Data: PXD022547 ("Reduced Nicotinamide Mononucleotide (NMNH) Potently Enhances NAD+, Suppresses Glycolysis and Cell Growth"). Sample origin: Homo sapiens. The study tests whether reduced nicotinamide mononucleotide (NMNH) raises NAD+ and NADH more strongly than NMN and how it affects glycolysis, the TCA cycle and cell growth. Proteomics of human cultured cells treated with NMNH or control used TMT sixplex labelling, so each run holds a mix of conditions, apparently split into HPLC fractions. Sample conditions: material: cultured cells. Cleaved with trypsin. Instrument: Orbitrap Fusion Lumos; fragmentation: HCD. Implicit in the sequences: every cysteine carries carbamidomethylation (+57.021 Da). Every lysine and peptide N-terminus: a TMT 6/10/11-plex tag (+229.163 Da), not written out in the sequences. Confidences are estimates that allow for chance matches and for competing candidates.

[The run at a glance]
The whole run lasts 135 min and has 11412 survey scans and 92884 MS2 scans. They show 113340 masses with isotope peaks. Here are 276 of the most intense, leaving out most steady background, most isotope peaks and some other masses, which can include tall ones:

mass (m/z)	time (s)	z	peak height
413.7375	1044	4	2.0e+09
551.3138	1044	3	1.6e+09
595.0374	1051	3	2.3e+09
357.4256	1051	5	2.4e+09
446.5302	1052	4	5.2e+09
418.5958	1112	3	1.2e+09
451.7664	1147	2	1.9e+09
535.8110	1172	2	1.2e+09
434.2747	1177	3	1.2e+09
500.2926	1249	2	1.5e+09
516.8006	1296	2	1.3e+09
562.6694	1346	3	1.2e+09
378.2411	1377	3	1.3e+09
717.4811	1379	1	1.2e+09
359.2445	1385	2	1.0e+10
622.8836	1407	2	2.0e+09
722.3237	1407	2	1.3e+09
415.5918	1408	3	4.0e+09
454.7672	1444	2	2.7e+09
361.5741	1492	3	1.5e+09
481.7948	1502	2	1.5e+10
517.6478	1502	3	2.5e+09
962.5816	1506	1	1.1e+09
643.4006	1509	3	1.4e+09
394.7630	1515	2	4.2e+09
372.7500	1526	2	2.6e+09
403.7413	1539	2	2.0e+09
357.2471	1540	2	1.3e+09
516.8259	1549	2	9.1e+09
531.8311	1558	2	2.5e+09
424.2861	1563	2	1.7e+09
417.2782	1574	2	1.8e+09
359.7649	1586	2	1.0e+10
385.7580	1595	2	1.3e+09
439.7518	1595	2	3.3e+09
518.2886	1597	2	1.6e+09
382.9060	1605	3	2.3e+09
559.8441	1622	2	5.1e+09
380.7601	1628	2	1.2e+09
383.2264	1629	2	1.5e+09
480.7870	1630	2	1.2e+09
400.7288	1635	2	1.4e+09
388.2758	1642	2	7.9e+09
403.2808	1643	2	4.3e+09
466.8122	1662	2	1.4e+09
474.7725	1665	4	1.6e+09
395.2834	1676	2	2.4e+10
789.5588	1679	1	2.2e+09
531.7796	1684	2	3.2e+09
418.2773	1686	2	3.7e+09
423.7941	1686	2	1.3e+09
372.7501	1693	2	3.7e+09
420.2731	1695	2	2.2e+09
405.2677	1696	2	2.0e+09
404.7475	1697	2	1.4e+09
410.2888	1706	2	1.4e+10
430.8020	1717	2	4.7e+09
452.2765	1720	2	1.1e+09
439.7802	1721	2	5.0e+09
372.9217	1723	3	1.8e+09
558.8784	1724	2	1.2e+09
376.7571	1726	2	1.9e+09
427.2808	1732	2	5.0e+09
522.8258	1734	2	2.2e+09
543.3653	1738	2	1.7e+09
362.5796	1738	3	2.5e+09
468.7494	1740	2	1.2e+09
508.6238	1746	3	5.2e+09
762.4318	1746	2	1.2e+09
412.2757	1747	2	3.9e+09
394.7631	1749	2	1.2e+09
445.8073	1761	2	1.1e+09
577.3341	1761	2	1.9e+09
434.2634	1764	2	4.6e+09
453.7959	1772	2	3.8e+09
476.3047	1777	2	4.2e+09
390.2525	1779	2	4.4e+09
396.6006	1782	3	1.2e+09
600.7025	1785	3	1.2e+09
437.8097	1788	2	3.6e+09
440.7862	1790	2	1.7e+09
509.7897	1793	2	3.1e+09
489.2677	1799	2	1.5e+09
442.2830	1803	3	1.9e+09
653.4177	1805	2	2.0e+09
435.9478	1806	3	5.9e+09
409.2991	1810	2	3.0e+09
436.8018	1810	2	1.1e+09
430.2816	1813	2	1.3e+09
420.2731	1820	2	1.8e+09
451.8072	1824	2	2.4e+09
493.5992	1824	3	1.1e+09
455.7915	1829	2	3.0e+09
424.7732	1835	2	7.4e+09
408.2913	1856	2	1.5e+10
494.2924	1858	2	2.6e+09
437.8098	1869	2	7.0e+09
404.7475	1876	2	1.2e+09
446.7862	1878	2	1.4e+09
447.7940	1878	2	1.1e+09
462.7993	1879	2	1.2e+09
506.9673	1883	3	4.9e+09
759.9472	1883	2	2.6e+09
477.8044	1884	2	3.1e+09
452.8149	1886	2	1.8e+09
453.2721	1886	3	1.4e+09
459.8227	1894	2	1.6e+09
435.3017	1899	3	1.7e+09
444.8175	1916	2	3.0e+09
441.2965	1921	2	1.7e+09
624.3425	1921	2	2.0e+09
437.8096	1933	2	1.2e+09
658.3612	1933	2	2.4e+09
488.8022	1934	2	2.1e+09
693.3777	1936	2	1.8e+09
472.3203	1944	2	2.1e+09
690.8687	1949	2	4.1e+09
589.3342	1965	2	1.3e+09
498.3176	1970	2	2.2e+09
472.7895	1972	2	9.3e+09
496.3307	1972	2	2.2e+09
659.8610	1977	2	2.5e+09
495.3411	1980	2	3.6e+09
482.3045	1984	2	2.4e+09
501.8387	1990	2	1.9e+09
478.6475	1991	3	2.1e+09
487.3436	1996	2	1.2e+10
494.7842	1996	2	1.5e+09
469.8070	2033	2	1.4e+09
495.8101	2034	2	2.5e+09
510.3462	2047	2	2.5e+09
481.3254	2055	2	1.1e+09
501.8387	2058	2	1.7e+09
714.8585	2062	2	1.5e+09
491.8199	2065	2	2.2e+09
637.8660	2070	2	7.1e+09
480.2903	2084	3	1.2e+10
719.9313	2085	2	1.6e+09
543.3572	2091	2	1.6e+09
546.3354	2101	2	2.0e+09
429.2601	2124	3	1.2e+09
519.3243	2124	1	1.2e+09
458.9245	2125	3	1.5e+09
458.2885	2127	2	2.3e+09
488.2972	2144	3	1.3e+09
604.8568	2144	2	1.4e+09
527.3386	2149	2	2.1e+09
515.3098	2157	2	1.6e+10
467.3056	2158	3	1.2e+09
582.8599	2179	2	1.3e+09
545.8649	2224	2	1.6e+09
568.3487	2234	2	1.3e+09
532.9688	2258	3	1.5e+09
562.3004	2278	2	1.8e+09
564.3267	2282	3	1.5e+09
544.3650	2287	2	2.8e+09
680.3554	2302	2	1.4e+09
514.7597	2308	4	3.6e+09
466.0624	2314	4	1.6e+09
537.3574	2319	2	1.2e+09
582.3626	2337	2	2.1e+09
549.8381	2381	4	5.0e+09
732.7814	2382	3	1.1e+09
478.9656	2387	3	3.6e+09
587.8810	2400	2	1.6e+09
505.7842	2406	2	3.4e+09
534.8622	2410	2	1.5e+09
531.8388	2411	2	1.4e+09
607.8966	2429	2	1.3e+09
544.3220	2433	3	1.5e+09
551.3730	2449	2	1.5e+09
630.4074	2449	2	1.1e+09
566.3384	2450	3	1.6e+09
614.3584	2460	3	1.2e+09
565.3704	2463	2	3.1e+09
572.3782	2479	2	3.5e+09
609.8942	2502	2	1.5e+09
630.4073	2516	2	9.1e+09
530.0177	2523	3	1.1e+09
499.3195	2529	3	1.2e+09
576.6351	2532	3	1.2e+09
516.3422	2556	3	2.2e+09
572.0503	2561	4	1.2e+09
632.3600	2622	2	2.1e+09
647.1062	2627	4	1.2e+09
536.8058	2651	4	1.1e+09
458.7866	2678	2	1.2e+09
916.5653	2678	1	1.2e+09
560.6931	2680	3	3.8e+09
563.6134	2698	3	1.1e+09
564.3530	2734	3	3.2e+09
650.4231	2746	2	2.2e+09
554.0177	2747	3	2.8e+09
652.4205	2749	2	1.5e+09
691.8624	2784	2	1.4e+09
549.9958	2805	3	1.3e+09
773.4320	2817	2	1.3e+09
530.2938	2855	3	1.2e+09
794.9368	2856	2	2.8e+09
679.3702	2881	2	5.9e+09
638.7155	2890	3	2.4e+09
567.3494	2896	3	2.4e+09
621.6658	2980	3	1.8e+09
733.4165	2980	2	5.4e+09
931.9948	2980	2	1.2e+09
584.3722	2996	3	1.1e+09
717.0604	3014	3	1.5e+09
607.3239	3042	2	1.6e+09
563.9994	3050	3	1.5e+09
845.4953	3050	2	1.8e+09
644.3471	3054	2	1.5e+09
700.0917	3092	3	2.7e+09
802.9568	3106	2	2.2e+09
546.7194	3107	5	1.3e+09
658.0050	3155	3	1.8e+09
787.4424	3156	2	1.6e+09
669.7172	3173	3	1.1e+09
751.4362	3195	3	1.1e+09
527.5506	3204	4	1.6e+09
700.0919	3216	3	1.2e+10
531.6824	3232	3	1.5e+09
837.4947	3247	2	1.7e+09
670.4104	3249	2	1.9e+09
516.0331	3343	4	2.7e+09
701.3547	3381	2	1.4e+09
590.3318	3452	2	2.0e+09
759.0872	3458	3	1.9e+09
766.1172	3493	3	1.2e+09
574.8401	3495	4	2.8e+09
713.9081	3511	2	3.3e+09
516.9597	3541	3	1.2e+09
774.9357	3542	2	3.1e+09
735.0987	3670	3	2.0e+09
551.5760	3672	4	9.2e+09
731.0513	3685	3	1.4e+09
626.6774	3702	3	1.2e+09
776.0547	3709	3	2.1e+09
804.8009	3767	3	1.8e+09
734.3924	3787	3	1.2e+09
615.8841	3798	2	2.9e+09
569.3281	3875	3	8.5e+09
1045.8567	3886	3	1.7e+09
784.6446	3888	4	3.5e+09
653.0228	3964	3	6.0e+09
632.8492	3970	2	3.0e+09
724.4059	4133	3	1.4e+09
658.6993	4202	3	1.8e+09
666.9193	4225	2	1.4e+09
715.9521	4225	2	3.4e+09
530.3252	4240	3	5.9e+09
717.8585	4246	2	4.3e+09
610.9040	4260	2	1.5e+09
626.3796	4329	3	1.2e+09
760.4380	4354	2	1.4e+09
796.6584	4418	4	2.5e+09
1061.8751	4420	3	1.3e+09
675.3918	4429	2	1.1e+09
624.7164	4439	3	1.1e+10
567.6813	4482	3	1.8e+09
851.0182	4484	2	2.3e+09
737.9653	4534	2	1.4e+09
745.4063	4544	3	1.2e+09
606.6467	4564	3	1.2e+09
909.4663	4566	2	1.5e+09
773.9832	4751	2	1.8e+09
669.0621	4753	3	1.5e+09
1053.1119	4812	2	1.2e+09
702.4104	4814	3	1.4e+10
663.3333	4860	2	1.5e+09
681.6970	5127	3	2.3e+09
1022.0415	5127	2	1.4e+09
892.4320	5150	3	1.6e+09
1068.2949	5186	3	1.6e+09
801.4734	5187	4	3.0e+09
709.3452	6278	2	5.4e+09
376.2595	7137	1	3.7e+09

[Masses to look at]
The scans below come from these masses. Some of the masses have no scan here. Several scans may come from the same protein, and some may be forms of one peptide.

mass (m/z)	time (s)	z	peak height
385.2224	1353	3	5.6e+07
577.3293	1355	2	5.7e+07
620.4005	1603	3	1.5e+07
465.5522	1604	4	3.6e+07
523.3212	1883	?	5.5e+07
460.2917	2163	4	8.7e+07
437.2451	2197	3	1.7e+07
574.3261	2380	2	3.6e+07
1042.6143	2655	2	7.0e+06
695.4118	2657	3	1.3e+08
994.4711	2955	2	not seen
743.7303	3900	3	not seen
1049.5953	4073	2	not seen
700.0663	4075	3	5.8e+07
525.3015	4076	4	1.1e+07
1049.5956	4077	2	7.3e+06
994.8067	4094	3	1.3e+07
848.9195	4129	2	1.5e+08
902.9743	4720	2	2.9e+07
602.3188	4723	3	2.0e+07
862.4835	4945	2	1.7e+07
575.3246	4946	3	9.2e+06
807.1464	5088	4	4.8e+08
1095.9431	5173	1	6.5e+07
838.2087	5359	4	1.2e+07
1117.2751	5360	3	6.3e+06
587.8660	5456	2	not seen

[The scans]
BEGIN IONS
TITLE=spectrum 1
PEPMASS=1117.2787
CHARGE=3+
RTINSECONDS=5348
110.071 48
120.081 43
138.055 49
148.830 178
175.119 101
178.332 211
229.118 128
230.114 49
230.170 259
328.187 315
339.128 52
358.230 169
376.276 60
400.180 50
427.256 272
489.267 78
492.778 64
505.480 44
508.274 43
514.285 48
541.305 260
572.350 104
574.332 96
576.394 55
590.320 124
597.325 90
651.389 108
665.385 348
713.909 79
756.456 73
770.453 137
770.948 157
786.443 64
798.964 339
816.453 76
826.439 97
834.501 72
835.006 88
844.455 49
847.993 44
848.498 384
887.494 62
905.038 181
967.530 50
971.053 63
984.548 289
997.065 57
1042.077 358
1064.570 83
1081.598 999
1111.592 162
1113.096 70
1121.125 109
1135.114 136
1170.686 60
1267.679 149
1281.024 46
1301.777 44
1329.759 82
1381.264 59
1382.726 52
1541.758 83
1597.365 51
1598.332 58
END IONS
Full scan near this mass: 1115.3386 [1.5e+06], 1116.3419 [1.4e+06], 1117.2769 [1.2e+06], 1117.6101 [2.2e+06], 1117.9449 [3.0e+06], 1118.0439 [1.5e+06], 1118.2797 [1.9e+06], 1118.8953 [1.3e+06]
Top hit: QMTPVKGEPLGVICNWPPALESALQR
Assignment confidence: secure, 99%
Other contenders: none
Protein: Disco-interacting protein 2 homolog B (DIP2B, Q9P265)
Assignments: y1 (175.119) | tag ion (230.170) | b1 (358.230) | b2 (489.267) | y9 2+ (492.778) | internal PPALE (508.274) | y10 2+ (541.305) | b6 2+ (572.350) | y5 (574.332) | b3 (590.320) | b8 2+ (665.385) | b9 2+ (713.909) | b10 2+ (770.453) | b10 2+ isotope (770.948) | b5 (786.443) | b11 2+ (798.964) | y7 (816.453) | b12 2+ (848.498) | y8 (887.494) | b13 2+ (905.038) | y9-NH3 (967.530) | y9 (984.548) | b15 2+ (1042.077) | y10-NH3 (1064.570) | y10 (1081.598) | parent-NH3 3+ (1111.592) | b16 2+ (1135.114) | y11 (1267.679) | b8 (1329.759) | y13 (1541.758)

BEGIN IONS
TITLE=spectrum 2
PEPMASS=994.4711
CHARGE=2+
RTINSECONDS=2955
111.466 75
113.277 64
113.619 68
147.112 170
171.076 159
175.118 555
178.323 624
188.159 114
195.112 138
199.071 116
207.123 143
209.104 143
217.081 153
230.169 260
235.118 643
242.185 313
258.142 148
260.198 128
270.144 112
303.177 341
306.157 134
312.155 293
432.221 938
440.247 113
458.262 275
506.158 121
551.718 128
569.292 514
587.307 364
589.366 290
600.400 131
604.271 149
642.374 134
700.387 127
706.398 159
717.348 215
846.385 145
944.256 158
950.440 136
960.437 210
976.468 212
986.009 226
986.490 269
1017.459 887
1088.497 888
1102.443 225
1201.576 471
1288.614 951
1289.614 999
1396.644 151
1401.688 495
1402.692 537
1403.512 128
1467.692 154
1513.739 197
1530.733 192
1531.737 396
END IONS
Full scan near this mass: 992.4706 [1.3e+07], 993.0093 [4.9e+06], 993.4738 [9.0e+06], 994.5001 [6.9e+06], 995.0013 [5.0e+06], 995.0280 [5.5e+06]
Top hit: none found

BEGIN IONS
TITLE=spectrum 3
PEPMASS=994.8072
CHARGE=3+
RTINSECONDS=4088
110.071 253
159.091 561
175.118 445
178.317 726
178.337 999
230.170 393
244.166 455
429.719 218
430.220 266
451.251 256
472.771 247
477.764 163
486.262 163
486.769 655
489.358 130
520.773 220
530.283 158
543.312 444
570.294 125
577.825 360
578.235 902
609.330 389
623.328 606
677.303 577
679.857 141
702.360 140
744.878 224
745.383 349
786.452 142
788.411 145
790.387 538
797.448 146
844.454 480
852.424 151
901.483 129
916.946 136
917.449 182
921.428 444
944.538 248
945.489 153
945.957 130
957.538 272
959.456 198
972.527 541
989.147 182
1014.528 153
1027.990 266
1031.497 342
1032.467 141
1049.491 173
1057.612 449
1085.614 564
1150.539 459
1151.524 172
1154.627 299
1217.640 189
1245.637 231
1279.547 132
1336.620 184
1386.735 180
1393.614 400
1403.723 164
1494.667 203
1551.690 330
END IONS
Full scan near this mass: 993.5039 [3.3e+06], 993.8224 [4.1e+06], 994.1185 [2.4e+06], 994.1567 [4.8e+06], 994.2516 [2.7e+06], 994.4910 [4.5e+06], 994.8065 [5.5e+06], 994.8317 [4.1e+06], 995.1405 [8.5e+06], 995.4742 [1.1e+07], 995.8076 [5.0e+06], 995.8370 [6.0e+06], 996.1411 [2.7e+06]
Top hit: REEAVSALCWGTGGETQMLVGCADR
Assignment confidence: secure, 99%
Other contenders: none
Protein: WD repeat-containing protein 74 (WDR74, Q6RFH5)
Assignments: W immonium (159.091) | y1 (175.118) | tag ion (230.170) | b6 2+ (451.251) | b7-H2O 2+ (477.764) | b7 2+ (486.769) | b8 2+ (543.312) | y5 (578.235) | b9 2+ (623.328) | y6 (677.303) | b11 2+ (744.878) | b11 2+ isotope (745.383) | y7 (790.387) | b14 2+ (852.424) | b15 2+ (916.946) | b15 2+ isotope (917.449) | y8 (921.428) | a7 (944.538) | b7 (972.527) | b17 2+ (1031.497) | y9-NH3 (1032.467) | y9 (1049.491) | b8 (1085.614) | y10 (1150.539) | b9 (1245.637) | y13 (1393.614) | y14 (1494.667) | y15 (1551.690)

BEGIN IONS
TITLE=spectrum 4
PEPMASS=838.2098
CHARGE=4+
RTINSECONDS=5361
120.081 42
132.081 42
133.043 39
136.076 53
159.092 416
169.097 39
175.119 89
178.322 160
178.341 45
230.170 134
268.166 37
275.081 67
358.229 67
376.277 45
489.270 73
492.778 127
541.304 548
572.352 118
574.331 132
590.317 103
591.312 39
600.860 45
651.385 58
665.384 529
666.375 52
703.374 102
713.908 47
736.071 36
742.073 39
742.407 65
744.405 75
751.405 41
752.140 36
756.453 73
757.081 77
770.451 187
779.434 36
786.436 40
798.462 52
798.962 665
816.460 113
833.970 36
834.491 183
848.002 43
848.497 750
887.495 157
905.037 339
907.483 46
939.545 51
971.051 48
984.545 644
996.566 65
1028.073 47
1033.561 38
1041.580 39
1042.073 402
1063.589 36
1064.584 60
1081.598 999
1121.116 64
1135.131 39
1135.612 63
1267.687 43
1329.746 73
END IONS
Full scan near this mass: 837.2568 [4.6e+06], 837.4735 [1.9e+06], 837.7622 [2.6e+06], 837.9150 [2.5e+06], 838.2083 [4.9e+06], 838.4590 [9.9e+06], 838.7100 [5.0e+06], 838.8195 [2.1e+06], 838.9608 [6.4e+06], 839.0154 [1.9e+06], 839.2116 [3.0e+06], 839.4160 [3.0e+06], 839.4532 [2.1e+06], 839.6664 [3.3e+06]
Same neutral mass as scan 1, in a different charge state and at about the same time. The peaks in common include scan 1's y5, y7, y8, y9, y9 2+, y10, y10 2+ and y11.
Top hit: QMTPVKGEPLGVICNWPPALESALQR
Assignment confidence: secure, 99%
Other contenders: none
Protein: Disco-interacting protein 2 homolog B (DIP2B, Q9P265)
Assignments: C(cam) immonium (133.043) | W immonium (159.092) | internal PA (169.097) | y1 (175.119) | tag ion (230.170) | internal PLG (268.166) | internal CN (275.081) | b1 (358.229) | b2 (489.270) | y9 2+ (492.778) | y10 2+ (541.304) | b6 2+ (572.352) | y5 (574.331) | b3 (590.317) | b7 2+ (600.860) | b8 2+ (665.384) | y6 (703.374) | b9 2+ (713.908) | b10 2+ (770.451) | b5 (786.436) | b11 2+ (798.962) | y7 (816.460) | b12 2+ (848.497) | y8 (887.495) | b13 2+ (905.037) | y9 (984.545) | b15-NH3 2+ (1033.561) | b15 2+ (1042.073) | y10-H2O (1063.589) | y10-NH3 (1064.584) | y10 (1081.598) | y11 (1267.687) | b8 (1329.746)

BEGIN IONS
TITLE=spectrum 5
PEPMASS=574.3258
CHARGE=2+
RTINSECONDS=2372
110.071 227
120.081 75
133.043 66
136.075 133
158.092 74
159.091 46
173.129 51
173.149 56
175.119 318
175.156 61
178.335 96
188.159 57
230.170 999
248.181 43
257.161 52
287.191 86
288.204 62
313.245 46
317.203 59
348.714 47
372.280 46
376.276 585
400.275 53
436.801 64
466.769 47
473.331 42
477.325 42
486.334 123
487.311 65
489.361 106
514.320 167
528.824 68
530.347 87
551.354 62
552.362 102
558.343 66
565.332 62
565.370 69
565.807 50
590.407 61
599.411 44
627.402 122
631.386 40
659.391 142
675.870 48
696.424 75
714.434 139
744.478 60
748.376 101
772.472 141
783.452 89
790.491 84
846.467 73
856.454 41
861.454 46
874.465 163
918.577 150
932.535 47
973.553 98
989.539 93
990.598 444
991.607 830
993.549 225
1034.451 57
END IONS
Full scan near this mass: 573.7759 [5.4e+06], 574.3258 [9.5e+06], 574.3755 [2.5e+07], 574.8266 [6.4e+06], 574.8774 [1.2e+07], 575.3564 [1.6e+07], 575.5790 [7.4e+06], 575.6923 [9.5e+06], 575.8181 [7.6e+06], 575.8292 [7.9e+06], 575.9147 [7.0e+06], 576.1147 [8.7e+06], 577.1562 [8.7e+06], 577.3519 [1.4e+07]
Top hit: GINLSCVR
Assignment confidence: secure, 99%
Other contenders: none
Protein: Disco-interacting protein 2 homolog B (DIP2B, Q9P265)
Assignments: C(cam) immonium (133.043) | y1-NH3 (158.092) | y1 (175.119) | tag ion (230.170) | y2-NH3 (257.161) | b1 (287.191) | a2 (372.280) | b2 (400.275) | b3 (514.320) | parent-NH3 2+ (565.807) | a4 (599.411) | b4 (627.402) | b5-H2O (696.424) | b5 (714.434) | y6 (748.376) | a6 (846.467) | b6-H2O (856.454) | y7 (861.454) | b6 (874.465)

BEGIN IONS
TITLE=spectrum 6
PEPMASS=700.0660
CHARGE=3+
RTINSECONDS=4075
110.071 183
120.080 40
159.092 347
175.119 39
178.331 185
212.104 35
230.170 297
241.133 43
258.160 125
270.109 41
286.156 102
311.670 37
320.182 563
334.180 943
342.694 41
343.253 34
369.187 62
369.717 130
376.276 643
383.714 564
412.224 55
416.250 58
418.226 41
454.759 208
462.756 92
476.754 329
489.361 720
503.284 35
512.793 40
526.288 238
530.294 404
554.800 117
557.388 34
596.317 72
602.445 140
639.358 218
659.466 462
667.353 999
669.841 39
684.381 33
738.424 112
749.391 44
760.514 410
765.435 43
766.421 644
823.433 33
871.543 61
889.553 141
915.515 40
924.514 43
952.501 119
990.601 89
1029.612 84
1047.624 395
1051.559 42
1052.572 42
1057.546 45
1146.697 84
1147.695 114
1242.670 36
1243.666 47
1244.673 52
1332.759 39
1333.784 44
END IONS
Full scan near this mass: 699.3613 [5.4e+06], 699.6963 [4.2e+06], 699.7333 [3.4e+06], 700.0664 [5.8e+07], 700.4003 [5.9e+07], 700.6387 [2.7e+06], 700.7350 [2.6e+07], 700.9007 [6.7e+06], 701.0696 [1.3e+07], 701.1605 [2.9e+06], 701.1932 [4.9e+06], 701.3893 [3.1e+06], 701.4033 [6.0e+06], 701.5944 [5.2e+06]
Top hit: WNHVWVGTETGILK
Assignment confidence: secure, 99%
Other contenders: none
Protein: WD repeat-containing protein 74 (WDR74, Q6RFH5)
Assignments: H immonium (110.071) | W immonium (159.092) | tag ion (230.170) | internal VW-CO (258.160) | internal VW (286.156) | b3 2+ (334.180) | y1 (376.276) | b4 2+ (383.714) | b1 (416.250) | b5 2+ (476.754) | y2 (489.361) | b6 2+ (526.288) | b2 (530.294) | b7 2+ (554.800) | b8-H2O 2+ (596.317) | y3 (602.445) | a3 (639.358) | y4 (659.466) | b3 (667.353) | b9 2+ (669.841) | a4 (738.424) | b4-NH3 (749.391) | y5 (760.514) | b4 (766.421) | y6-H2O (871.543) | y6 (889.553) | b5 (952.501) | y7 (990.601) | y8-H2O (1029.612) | y8 (1047.624) | y9 (1146.697) | y9 isotope (1147.695)

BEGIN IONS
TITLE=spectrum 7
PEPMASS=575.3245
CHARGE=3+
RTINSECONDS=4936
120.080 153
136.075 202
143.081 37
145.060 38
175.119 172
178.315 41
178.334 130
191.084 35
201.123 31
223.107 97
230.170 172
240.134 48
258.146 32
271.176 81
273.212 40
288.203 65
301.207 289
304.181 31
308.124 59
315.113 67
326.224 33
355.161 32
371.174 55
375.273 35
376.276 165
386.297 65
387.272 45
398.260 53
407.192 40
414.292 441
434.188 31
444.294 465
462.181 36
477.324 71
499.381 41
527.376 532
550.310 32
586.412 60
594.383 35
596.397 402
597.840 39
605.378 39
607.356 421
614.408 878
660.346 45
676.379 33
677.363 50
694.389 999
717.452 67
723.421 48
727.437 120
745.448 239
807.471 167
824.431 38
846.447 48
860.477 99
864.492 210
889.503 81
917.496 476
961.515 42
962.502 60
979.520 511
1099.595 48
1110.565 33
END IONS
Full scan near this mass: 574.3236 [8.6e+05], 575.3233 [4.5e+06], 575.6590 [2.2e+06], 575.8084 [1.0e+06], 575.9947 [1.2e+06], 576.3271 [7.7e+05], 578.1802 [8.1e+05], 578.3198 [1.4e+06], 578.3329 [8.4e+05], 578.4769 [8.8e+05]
Top hit: AILSMN(deam)GLSYGVIR
Assignment confidence: secure, 99%
Other contenders: none
Protein: Disco-interacting protein 2 homolog B (DIP2B, Q9P265)
Assignments: Y immonium (136.075) | y1 (175.119) | internal LS (201.123) | tag ion (230.170) | internal GLS-H2O (240.134) | internal GLS (258.146) | y2-NH3 (271.176) | a1 (273.212) | y2 (288.203) | b1 (301.207) | y5 2+ (304.181) | internal SYG (308.124) | a2 (386.297) | y3 (387.272) | internal SYGV (407.192) | b2 (414.292) | y4 (444.294) | a3 (499.381) | b3 (527.376) | a4 (586.412) | b4-H2O (596.397) | y5 (607.356) | b4 (614.408) | y6-H2O (676.379) | y6-NH3 (677.363) | y6 (694.389) | a5 (717.452) | b5-H2O (727.437) | b5 (745.448) | y7 (807.471) | b6 (860.477) | y8 (864.492) | a7 (889.503) | b7 (917.496) | y9-H2O (961.515) | y9-NH3 (962.502) | y9 (979.520) | b9-H2O (1099.595) | y10 (1110.565)

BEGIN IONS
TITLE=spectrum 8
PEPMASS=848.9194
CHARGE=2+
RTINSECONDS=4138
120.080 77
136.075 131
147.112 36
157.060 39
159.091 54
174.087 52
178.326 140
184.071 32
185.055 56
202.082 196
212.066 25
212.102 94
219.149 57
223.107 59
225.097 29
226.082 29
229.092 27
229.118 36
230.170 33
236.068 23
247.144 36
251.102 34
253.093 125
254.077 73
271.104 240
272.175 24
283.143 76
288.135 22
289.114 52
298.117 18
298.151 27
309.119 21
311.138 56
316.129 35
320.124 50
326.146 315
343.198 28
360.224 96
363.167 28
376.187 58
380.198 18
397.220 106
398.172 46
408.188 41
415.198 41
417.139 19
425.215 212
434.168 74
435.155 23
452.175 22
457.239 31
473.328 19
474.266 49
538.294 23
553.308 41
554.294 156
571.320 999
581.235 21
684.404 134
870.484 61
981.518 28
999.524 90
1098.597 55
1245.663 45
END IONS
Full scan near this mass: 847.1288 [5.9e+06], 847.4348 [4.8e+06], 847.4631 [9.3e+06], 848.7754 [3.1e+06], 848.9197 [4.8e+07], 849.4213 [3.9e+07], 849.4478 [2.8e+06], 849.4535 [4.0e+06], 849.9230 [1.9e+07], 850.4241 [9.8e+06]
Top hit: no reliable match

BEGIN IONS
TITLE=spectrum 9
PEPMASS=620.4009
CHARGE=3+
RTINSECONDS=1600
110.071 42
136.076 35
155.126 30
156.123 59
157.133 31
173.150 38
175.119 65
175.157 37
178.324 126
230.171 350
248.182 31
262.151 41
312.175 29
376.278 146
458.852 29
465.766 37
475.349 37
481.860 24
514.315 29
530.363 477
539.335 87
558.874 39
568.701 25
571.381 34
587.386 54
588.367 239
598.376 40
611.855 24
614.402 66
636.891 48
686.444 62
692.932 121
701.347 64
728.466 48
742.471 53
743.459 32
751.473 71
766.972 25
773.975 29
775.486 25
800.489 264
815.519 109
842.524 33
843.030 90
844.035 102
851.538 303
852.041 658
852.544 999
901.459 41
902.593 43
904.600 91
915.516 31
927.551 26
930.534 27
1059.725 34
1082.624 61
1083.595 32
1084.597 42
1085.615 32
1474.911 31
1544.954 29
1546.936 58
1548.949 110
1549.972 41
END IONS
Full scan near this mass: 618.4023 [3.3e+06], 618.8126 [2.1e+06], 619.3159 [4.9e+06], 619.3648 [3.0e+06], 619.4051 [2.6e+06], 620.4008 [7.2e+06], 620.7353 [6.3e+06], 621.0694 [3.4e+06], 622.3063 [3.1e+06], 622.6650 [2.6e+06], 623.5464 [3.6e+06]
Top hit: KKDGGPNVK
Assignment confidence: secure, 99%
Other contenders: none
Protein: SWI/SNF complex subunit SMARCC2 (SMARCC2, Q8TAQ2)
Assignments: tag ion (230.171) | y1 (376.278) | y2 (475.349) | b3 2+ (530.363) | b4 2+ (558.874) | y3-H2O (571.381) | b5 2+ (587.386) | parent-H2O 3+ (614.402) | y8 2+ (636.891) | y4 (686.444) | b7 2+ (692.932) | b8 2+ (742.471) | y5 (743.459) | y6 (800.489) | y7 (915.516) | b3 (1059.725)

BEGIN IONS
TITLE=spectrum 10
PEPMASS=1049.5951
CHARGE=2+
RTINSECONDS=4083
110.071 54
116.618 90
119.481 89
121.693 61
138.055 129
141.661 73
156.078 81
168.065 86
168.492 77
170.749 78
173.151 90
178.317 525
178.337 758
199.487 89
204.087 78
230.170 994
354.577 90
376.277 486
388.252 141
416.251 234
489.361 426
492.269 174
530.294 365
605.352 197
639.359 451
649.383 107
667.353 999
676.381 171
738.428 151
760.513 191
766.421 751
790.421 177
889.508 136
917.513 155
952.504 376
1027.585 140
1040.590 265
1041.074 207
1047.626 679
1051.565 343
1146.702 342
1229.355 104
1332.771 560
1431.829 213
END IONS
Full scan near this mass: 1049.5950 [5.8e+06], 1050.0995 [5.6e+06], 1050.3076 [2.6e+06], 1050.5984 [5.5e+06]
Same neutral mass as scan 6, at another charge and at about the same time. The peaks in common include scan 6's b3, b4, b5, y1, y2, y5, y8 and y9.
Top hit: WNHVWVGTETGILK
Assignment confidence: secure, 99%
Other contenders: none
Protein: WD repeat-containing protein 74 (WDR74, Q6RFH5)
Assignments: H immonium (110.071) | tag ion (230.170) | y1 (376.277) | a1 (388.252) | b1 (416.251) | y2 (489.361) | b2 (530.294) | a3 (639.359) | b3 (667.353) | a4 (738.428) | y5 (760.513) | b4 (766.421) | b5 (952.504) | parent-H2O 2+ (1040.590) | parent-NH3 2+ (1041.074) | y8 (1047.626) | b6 (1051.565) | y9 (1146.702) | y10 (1332.771)

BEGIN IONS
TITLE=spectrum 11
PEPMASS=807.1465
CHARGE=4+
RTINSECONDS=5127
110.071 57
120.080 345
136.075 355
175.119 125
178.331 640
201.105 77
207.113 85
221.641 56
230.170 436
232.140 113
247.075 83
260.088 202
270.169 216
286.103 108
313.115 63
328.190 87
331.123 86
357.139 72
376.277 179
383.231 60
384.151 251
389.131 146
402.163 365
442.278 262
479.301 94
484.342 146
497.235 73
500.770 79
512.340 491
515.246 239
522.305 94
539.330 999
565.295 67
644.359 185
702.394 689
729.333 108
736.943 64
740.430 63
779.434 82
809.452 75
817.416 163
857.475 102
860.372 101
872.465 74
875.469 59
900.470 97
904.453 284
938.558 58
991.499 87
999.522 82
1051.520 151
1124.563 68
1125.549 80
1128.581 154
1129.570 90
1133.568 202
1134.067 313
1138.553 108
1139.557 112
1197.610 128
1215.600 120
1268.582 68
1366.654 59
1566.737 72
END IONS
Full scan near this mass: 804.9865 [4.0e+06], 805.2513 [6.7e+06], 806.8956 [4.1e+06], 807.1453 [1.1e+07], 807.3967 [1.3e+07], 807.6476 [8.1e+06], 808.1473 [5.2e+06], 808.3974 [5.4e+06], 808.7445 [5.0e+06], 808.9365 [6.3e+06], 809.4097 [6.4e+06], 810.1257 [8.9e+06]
Top hit: unidentified

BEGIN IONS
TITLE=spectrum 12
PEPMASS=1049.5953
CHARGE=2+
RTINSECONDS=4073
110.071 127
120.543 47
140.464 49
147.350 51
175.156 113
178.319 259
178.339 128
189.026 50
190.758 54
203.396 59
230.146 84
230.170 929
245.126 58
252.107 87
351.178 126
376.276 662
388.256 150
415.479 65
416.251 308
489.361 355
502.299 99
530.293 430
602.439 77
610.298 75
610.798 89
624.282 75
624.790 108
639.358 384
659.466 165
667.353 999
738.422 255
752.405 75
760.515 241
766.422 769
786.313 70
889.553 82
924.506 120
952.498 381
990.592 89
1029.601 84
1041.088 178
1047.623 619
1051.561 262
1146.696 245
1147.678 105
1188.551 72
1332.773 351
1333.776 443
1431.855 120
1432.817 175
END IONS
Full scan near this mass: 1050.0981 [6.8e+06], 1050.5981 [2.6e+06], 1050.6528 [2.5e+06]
The same neutral mass as scan 6, in a different charge state and at about the same time. Shared peaks include scan 6's y2, y3, y4, y5, y6, y7, y8 and y9.
Top hit: WNHVWVGTETGILK
Assignment confidence: secure, 99%
Other contenders: none
Protein: WD repeat-containing protein 74 (WDR74, Q6RFH5)
Assignments: H immonium (110.071) | tag ion (230.170) | internal NHV (351.178) | y1 (376.276) | a1 (388.256) | b1 (416.251) | y2 (489.361) | a2 (502.299) | b2 (530.293) | y3 (602.439) | a3 (639.358) | y4 (659.466) | b3 (667.353) | a4 (738.422) | y5 (760.515) | b4 (766.422) | y6 (889.553) | a5 (924.506) | b5 (952.498) | y7 (990.592) | parent-NH3 2+ (1041.088) | y8 (1047.623) | b6 (1051.561) | y9 (1146.696) | y10 (1332.773) | y10 isotope (1333.776) | y11 (1431.855)

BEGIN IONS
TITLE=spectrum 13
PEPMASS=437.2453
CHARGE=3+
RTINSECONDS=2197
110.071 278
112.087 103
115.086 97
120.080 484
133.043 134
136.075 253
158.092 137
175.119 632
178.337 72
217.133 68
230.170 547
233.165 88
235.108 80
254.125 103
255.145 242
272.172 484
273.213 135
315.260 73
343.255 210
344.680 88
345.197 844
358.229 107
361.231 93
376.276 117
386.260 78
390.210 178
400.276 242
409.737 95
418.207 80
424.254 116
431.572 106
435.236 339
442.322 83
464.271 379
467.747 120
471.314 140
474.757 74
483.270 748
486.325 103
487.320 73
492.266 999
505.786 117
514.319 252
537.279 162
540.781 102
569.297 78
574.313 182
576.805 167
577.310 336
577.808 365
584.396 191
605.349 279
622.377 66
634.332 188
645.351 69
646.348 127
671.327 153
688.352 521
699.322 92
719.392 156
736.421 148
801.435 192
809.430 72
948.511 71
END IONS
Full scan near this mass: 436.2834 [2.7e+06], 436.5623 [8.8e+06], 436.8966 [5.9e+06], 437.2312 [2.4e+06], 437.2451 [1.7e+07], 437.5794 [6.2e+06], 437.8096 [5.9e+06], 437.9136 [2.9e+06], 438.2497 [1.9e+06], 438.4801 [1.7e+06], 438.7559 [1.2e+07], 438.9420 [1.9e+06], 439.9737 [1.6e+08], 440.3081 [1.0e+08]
Top hit: DFLNRYPR
Assignment confidence: secure, 99%
Other contenders: none
Protein: Tripartite motif-containing protein 26 (TRIM26, Q12899)
Assignments: R-NH3 immonium (112.087) | F immonium (120.080) | Y immonium (136.075) | y1-NH3 (158.092) | y1 (175.119) | tag ion (230.170) | y2-NH3 (255.145) | y2 (272.172) | y5-NH3 2+ (344.680) | b1 (345.197) | y6 2+ (409.737) | y3-NH3 (418.207) | parent-NH3 3+ (431.572) | y3 (435.236) | a2 (464.271) | y7-NH3 2+ (474.757) | y7 2+ (483.270) | b2 (492.266) | y4-NH3 (574.313) | b3 (605.349) | y5-NH3 (688.352) | b4 (719.392) | y6-NH3 (801.435) | y7-NH3 (948.511)

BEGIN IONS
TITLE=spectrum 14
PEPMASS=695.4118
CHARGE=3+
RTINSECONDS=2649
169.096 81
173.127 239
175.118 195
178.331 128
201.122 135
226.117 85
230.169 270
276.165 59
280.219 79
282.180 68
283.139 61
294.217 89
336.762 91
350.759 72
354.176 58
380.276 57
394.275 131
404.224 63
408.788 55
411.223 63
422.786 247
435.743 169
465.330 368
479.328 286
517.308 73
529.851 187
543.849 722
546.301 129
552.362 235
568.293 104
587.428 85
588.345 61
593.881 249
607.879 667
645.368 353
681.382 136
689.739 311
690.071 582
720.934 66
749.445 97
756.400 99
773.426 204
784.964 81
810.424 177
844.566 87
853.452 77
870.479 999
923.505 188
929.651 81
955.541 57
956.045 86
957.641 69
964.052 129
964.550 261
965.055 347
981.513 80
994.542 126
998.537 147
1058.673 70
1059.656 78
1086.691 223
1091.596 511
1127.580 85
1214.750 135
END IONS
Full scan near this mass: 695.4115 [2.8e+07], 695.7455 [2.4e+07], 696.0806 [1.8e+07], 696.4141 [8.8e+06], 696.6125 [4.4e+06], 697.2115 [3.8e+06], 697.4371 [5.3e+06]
Top hit: KLSGLEQPQGALQTR
Assignment confidence: secure, 99%
Other contenders: none
Protein: WD repeat-containing protein 74 (WDR74, Q6RFH5)
Assignments: internal LS-CO (173.127) | y1 (175.118) | internal LS (201.122) | internal QP (226.117) | tag ion (230.169) | y2 (276.165) | internal PQG (283.139) | b1 2+ (294.217) | b2 2+ (350.759) | internal QPQ (354.176) | b3 2+ (394.275) | y3 (404.224) | b4 2+ (422.786) | y8 2+ (435.743) | b5 2+ (479.328) | y4 (517.308) | b6 2+ (543.849) | b1 (587.428) | y5 (588.345) | b7 2+ (607.879) | y6 (645.368) | parent-NH3 3+ (689.739) | parent-NH3 3+ isotope (690.071) | y7-NH3 (756.400) | y7 (773.426) | b4 (844.566) | y8-NH3 (853.452) | y8 (870.479) | a5 (929.651) | b5 (957.641) | y9-NH3 (981.513) | y9 (998.537) | b6 (1086.691) | y10 (1127.580) | b7 (1214.750)

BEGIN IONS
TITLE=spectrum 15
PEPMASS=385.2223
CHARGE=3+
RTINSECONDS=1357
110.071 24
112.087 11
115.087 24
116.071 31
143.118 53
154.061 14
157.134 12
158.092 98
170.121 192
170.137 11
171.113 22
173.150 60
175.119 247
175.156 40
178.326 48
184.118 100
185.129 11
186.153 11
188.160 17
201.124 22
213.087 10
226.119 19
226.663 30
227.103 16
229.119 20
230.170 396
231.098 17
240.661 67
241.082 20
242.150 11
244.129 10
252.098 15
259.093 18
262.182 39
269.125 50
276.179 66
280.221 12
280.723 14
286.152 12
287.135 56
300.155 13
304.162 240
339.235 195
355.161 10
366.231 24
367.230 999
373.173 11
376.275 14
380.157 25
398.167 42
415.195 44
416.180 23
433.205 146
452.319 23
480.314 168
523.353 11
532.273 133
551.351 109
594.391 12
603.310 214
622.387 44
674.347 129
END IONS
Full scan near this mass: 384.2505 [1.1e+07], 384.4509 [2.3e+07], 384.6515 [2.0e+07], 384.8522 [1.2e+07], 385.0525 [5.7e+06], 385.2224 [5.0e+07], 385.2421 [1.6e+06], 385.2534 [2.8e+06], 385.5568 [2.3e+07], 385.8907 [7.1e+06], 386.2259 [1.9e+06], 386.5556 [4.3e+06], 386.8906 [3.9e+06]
Top hit: HLAAVEER
Assignment confidence: secure, 99%
Other contenders: none
Protein: SWI/SNF complex subunit SMARCC2 (SMARCC2, Q8TAQ2) (or a close relative)
Assignments: H immonium (110.071) | R-NH3 immonium (112.087) | internal AV-CO (143.118) | internal LA-CO (157.134) | y1-NH3 (158.092) | internal AV (171.113) | y1 (175.119) | b1 2+ (184.118) | internal LA (185.129) | internal VE-CO (201.124) | internal VE (229.119) | tag ion (230.170) | internal EE-CO (231.098) | b2 2+ (240.661) | internal EE-H2O (241.082) | internal AAV (242.150) | internal EE (259.093) | b3 2+ (276.179) | y2-H2O (286.152) | y2-NH3 (287.135) | internal AVE (300.155) | y2 (304.162) | a1 (339.235) | b1 (367.230) | y3-H2O (415.195) | y3-NH3 (416.180) | y3 (433.205) | a2 (452.319) | b2 (480.314) | a3 (523.353) | y4 (532.273) | b3 (551.351) | a4 (594.391) | y5 (603.310) | b4 (622.387) | y6 (674.347)

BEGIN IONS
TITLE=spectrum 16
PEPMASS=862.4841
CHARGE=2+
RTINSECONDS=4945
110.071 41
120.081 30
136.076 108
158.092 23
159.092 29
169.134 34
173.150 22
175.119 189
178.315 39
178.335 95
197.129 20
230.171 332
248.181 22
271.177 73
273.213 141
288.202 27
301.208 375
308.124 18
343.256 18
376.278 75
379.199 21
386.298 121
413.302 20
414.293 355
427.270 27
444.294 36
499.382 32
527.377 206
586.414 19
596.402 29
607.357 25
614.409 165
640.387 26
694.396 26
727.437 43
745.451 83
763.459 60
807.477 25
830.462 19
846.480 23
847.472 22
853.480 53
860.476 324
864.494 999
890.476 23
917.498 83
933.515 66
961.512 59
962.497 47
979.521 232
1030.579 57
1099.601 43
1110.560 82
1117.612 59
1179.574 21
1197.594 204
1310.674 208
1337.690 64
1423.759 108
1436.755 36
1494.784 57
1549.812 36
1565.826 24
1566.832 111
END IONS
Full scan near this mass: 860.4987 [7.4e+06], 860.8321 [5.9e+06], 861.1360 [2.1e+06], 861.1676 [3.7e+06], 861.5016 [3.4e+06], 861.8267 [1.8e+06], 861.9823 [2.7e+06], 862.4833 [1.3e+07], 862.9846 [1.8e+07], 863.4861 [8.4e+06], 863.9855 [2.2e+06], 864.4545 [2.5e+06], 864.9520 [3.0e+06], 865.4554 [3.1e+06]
Same neutral mass as scan 7, at another charge and at about the same time. Recurring here: that scan's y2, y4, y5, y6, y7, y8, y9 and y10.
Top hit: AILSMN(deam)GLSYGVIR
Assignment confidence: secure, 99%
Other contenders: none
Protein: Disco-interacting protein 2 homolog B (DIP2B, Q9P265)
Assignments: Y immonium (136.076) | y1-NH3 (158.092) | y1 (175.119) | tag ion (230.171) | y2-NH3 (271.177) | a1 (273.213) | y2 (288.202) | b1 (301.208) | internal SYG (308.124) | a2 (386.298) | b2 (414.293) | y4-NH3 (427.270) | y4 (444.294) | a3 (499.382) | b3 (527.377) | a4 (586.414) | b4-H2O (596.402) | y5 (607.357) | b4 (614.409) | y6 (694.396) | b5-H2O (727.437) | b5 (745.451) | y7 (807.477) | y8-H2O (846.480) | y8-NH3 (847.472) | parent-H2O 2+ (853.480) | b6 (860.476) | y8 (864.494) | b7 (917.498) | y9-H2O (961.512) | y9-NH3 (962.497) | y9 (979.521) | b8 (1030.579) | b9-H2O (1099.601) | y10 (1110.560) | b9 (1117.612) | y11-H2O (1179.574) | y11 (1197.594) | y12 (1310.674) | b11 (1337.690) | y13 (1423.759) | b12 (1436.755)

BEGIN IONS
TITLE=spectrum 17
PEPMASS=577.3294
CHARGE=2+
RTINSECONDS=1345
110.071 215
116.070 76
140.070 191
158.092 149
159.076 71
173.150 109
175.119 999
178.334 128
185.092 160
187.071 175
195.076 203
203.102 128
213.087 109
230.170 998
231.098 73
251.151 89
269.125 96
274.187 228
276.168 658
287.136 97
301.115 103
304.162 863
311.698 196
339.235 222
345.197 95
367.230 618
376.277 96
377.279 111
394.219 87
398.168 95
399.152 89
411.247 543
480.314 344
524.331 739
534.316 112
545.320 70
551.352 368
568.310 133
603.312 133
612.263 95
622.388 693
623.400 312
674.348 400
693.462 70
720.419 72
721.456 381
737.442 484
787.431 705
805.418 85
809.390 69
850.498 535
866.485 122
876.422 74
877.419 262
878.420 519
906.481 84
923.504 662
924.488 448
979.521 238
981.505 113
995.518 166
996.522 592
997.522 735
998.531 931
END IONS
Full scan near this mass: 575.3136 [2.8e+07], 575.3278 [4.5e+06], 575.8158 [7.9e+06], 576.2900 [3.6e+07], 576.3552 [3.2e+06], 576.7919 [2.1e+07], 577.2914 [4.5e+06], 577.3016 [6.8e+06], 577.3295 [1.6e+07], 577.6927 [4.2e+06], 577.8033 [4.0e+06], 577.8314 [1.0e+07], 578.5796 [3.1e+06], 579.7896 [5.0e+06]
Same neutral mass as scan 15, at another charge and at about the same time. The peaks in common include that scan's b1, b2, b3, b4, y1, y2, y5 and y6.
Top hit: HLAAVEER
Assignment confidence: secure, 99%
Other contenders: none
Protein: SWI/SNF complex subunit SMARCC2 (SMARCC2, Q8TAQ2) (or a close relative)
Assignments: H immonium (110.071) | y1-NH3 (158.092) | y1 (175.119) | tag ion (230.170) | y2-NH3 (287.136) | y2 (304.162) | b4 2+ (311.698) | a1 (339.235) | b1 (367.230) | y7 2+ (394.219) | b2 (480.314) | b3 (551.352) | y5 (603.312) | b4 (622.388) | y6 (674.348) | a5 (693.462) | b5 (721.456) | y7 (787.431) | b6 (850.498)

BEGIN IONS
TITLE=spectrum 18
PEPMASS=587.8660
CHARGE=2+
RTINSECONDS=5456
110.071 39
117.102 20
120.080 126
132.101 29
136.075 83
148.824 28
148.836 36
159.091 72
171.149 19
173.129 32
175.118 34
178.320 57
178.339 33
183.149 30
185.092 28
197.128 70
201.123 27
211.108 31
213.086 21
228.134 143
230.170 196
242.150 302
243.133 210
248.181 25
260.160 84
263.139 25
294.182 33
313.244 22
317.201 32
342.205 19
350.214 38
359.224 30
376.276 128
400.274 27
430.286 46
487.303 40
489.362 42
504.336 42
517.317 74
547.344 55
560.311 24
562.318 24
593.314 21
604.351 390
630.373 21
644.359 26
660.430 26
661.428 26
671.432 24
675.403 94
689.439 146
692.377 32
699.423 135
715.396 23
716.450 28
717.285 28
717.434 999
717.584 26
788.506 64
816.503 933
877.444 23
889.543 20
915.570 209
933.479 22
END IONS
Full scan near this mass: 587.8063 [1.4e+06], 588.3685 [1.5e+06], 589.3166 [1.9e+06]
Top hit: SLSSLVVQL
Assignment confidence: secure, 99%
Other contenders: none
Protein: SWI/SNF complex subunit SMARCC2 (SMARCC2, Q8TAQ2)
Assignments: y1 (132.101) | internal LS-CO (173.129) | internal LS (201.123) | internal VQ (228.134) | tag ion (230.170) | y2-H2O (242.150) | y2-NH3 (243.133) | y2 (260.160) | b1 (317.201) | y3-NH3 (342.205) | y3 (359.224) | b2 (430.286) | b3 (517.317) | b4 (604.351) | a5 (689.439) | b5-H2O (699.423) | b5 (717.434) | a6 (788.506) | b6 (816.503) | b7 (915.570)

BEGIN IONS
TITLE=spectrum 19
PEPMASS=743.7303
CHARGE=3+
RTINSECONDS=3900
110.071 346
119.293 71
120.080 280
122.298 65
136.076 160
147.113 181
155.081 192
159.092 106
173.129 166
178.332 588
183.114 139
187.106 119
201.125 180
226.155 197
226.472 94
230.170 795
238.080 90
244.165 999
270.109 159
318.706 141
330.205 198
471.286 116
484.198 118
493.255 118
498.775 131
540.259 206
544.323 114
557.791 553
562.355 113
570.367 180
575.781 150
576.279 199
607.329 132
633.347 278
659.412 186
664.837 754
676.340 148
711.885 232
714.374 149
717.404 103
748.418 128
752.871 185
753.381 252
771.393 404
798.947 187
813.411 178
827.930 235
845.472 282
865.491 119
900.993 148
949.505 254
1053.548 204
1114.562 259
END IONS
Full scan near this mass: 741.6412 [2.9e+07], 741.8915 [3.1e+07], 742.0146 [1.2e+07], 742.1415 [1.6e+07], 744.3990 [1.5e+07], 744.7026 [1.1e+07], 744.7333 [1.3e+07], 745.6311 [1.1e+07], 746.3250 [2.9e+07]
Top hit: unassigned

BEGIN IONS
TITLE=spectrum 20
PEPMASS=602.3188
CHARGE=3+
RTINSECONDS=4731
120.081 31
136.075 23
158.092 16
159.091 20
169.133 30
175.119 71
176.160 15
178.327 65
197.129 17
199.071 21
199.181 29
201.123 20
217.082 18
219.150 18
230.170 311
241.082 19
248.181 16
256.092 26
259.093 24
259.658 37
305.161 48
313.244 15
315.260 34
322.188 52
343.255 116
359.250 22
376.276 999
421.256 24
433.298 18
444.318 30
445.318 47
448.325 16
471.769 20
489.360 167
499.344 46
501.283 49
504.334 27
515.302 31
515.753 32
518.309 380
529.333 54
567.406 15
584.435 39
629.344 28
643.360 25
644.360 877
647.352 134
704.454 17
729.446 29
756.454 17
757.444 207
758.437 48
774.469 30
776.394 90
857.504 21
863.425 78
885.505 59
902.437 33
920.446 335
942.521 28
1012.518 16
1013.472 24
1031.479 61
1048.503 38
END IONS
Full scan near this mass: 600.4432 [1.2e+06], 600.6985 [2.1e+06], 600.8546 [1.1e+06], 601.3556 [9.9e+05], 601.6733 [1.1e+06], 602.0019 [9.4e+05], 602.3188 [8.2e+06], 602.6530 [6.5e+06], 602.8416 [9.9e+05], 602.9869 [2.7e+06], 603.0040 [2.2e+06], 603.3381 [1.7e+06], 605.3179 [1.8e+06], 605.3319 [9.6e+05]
Top hit: IWDLQGSEEPVFR
Assignment confidence: secure, 99%
Other contenders: none
Protein: WD repeat-containing protein 74 (WDR74, Q6RFH5)
Assignments: F immonium (120.081) | y1-NH3 (158.092) | W immonium (159.091) | internal PV-CO (169.133) | y1 (175.119) | internal PV (197.129) | internal SE-H2O (199.071) | internal SE (217.082) | tag ion (230.170) | internal EE-H2O (241.082) | internal EE (259.093) | y4 2+ (259.658) | y2-NH3 (305.161) | a1 (315.260) | y2 (322.188) | b1 (343.255) | y3 (421.256) | y4-NH3 (501.283) | y9-H2O 2+ (515.753) | y4 (518.309) | b2 (529.333) | y5-H2O (629.344) | b3 (644.360) | y5 (647.352) | a4 (729.446) | b4 (757.444) | y6 (776.394) | a5 (857.504) | y7 (863.425) | b5 (885.505) | y8-H2O (902.437) | y8 (920.446) | b6 (942.521) | y9-NH3 (1031.479) | y9 (1048.503)

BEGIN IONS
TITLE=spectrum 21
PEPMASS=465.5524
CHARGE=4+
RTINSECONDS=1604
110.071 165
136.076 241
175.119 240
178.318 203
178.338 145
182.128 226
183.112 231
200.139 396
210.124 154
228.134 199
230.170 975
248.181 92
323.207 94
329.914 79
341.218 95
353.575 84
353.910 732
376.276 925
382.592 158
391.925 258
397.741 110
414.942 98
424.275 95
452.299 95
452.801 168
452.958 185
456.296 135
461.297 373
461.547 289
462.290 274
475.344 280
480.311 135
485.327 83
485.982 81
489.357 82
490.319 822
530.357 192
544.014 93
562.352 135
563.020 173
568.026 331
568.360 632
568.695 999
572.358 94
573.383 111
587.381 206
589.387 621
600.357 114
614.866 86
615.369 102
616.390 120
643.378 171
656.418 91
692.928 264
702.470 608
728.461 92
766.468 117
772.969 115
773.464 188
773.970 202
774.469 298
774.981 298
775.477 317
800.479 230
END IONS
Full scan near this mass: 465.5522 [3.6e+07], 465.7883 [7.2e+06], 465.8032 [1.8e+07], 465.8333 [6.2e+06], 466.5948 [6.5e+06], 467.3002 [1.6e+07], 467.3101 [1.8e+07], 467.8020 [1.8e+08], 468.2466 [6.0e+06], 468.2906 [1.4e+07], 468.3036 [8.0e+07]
The same neutral mass as scan 9, at another charge and at about the same time. Recurring here: that scan's b3 2+, b5 2+, b7 2+, y1, y2 and y6.
Top hit: KKDGGPNVK
Assignment confidence: probable, 95%
Other contenders: none
Protein: SWI/SNF complex subunit SMARCC2 (SMARCC2, Q8TAQ2)
Assignments: tag ion (230.170) | b3 3+ (353.910) | y1 (376.276) | b5 3+ (391.925) | b6 3+ (424.275) | parent-NH3 4+ (461.297) | parent-NH3 4+ isotope (461.547) | b7 3+ (462.290) | y2 (475.344) | b3 2+ (530.357) | y3-NH3 (572.358) | b5 2+ (587.381) | y3 (589.387) | b7 2+ (692.928) | y6 (800.479)

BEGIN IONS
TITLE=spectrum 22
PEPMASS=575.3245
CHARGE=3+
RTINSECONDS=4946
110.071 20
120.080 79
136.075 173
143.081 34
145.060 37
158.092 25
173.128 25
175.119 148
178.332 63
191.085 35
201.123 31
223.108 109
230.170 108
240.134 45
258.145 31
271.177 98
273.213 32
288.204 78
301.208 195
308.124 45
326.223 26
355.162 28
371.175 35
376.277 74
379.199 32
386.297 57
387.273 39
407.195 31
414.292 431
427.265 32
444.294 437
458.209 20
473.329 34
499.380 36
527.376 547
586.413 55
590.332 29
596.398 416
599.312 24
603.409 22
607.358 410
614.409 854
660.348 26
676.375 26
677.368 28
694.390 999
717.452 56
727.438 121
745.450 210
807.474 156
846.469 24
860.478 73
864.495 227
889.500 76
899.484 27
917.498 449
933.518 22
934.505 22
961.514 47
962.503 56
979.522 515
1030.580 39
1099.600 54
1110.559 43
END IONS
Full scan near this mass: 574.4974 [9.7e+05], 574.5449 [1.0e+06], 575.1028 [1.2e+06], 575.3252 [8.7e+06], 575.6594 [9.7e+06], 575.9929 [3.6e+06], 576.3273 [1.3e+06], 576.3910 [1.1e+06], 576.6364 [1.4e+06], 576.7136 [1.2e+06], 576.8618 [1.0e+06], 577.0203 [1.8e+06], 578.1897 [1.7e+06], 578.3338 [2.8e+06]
Same precursor as scan 7 and at about the same time. Recurring here: that scan's y3, y4, y5, y6, y7, y8, y9 and y10.
Top hit: AILSMN(deam)GLSYGVIR
Assignment confidence: secure, 99%
Other contenders: none
Protein: Disco-interacting protein 2 homolog B (DIP2B, Q9P265)
Assignments: Y immonium (136.075) | y1-NH3 (158.092) | internal LS-CO (173.128) | y1 (175.119) | internal LS (201.123) | tag ion (230.170) | internal GLS-H2O (240.134) | internal GLS (258.145) | y2-NH3 (271.177) | a1 (273.213) | y2 (288.204) | b1 (301.208) | internal SYG (308.124) | a2 (386.297) | y3 (387.273) | internal SYGV (407.195) | b2 (414.292) | y4-NH3 (427.265) | y4 (444.294) | a3 (499.380) | b3 (527.376) | a4 (586.413) | y5-NH3 (590.332) | b4-H2O (596.398) | y5 (607.358) | b4 (614.409) | y6-H2O (676.375) | y6-NH3 (677.368) | y6 (694.390) | a5 (717.452) | b5-H2O (727.438) | b5 (745.450) | y7 (807.474) | b6 (860.478) | y8 (864.495) | a7 (889.500) | b7-H2O (899.484) | b7 (917.498) | y9-H2O (961.514) | y9-NH3 (962.503) | y9 (979.522) | b8 (1030.580) | b9-H2O (1099.600) | y10 (1110.559)

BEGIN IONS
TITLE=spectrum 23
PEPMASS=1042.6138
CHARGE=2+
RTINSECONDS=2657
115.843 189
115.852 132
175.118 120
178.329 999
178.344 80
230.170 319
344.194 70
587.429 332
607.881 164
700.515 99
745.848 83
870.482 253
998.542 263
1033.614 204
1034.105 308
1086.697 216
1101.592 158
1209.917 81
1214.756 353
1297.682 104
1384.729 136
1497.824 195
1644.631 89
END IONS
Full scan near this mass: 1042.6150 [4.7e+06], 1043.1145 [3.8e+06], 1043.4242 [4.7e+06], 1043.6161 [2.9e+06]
Same neutral mass as scan 14, at another charge and at about the same time. Recurring here: scan 14's b1, b6, b7, b7 2+, y1, y8 and y9.
Top hit: KLSGLEQPQGALQTR
Assignment confidence: probable, 90%
Other contenders: none
Protein: WD repeat-containing protein 74 (WDR74, Q6RFH5)
Assignments: y1 (175.118) | tag ion (230.170) | b1 (587.429) | b7 2+ (607.881) | b2 (700.515) | y8 (870.482) | y9 (998.542) | parent-H2O 2+ (1033.614) | parent-NH3 2+ (1034.105) | b6 (1086.697) | b7 (1214.756) | y12 (1297.682) | y13 (1384.729)

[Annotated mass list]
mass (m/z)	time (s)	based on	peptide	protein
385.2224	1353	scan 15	HLAAVEER	SMARCC2 (or a close relative)
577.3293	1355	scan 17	HLAAVEER	SMARCC2 (or a close relative)
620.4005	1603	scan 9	KKDGGPNVK	SMARCC2
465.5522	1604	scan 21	KKDGGPNVK	SMARCC2
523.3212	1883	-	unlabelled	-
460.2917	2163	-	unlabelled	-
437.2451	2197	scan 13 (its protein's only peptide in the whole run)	DFLNRYPR	TRIM26 (rests on one peptide)
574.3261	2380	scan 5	GINLSCVR	DIP2B
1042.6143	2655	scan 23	KLSGLEQPQGALQTR	WDR74
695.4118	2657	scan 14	KLSGLEQPQGALQTR	WDR74
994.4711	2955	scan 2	unlabelled	-
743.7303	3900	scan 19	unlabelled	-
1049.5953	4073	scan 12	WNHVWVGTETGILK	WDR74
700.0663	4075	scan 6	WNHVWVGTETGILK	WDR74
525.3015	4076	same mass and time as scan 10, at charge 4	WNHVWVGTETGILK	WDR74
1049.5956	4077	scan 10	WNHVWVGTETGILK	WDR74
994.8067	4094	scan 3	REEAVSALCWGTGGETQMLVGCADR	WDR74
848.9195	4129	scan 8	unlabelled	-
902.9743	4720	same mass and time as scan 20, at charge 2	IWDLQGSEEPVFR	WDR74
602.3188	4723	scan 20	IWDLQGSEEPVFR	WDR74
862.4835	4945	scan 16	AILSMN(deam)GLSYGVIR	DIP2B
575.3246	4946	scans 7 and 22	AILSMN(deam)GLSYGVIR	DIP2B
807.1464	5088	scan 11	unlabelled	-
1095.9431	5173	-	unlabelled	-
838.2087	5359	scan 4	QMTPVKGEPLGVICNWPPALESALQR	DIP2B
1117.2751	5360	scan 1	QMTPVKGEPLGVICNWPPALESALQR	DIP2B
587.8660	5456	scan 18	SLSSLVVQL	SMARCC2

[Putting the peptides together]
- Scans 1, 4, 5, 7, 16 and 22: 3 peptides of Disco-interacting protein 2 homolog B (DIP2B, Q9P265). These scans cover residues 320-345, 695-708 and 1273-1280 of its 1576 residues.
- Scans 3, 6, 10, 12, 14, 20 and 23: 4 peptides of WD repeat-containing protein 74 (WDR74, Q6RFH5). These scans cover residues 8-21, 41-65, 157-169 and 359-373 of its 385 residues.
- Scans 9, 15, 17, 18 and 21: 3 peptides of SWI/SNF complex subunit SMARCC2 (SMARCC2, Q8TAQ2). These scans cover residues 5-13, 48-56 and 875-882 of its 1214 residues. 1 of the peptides could also come from a close relative.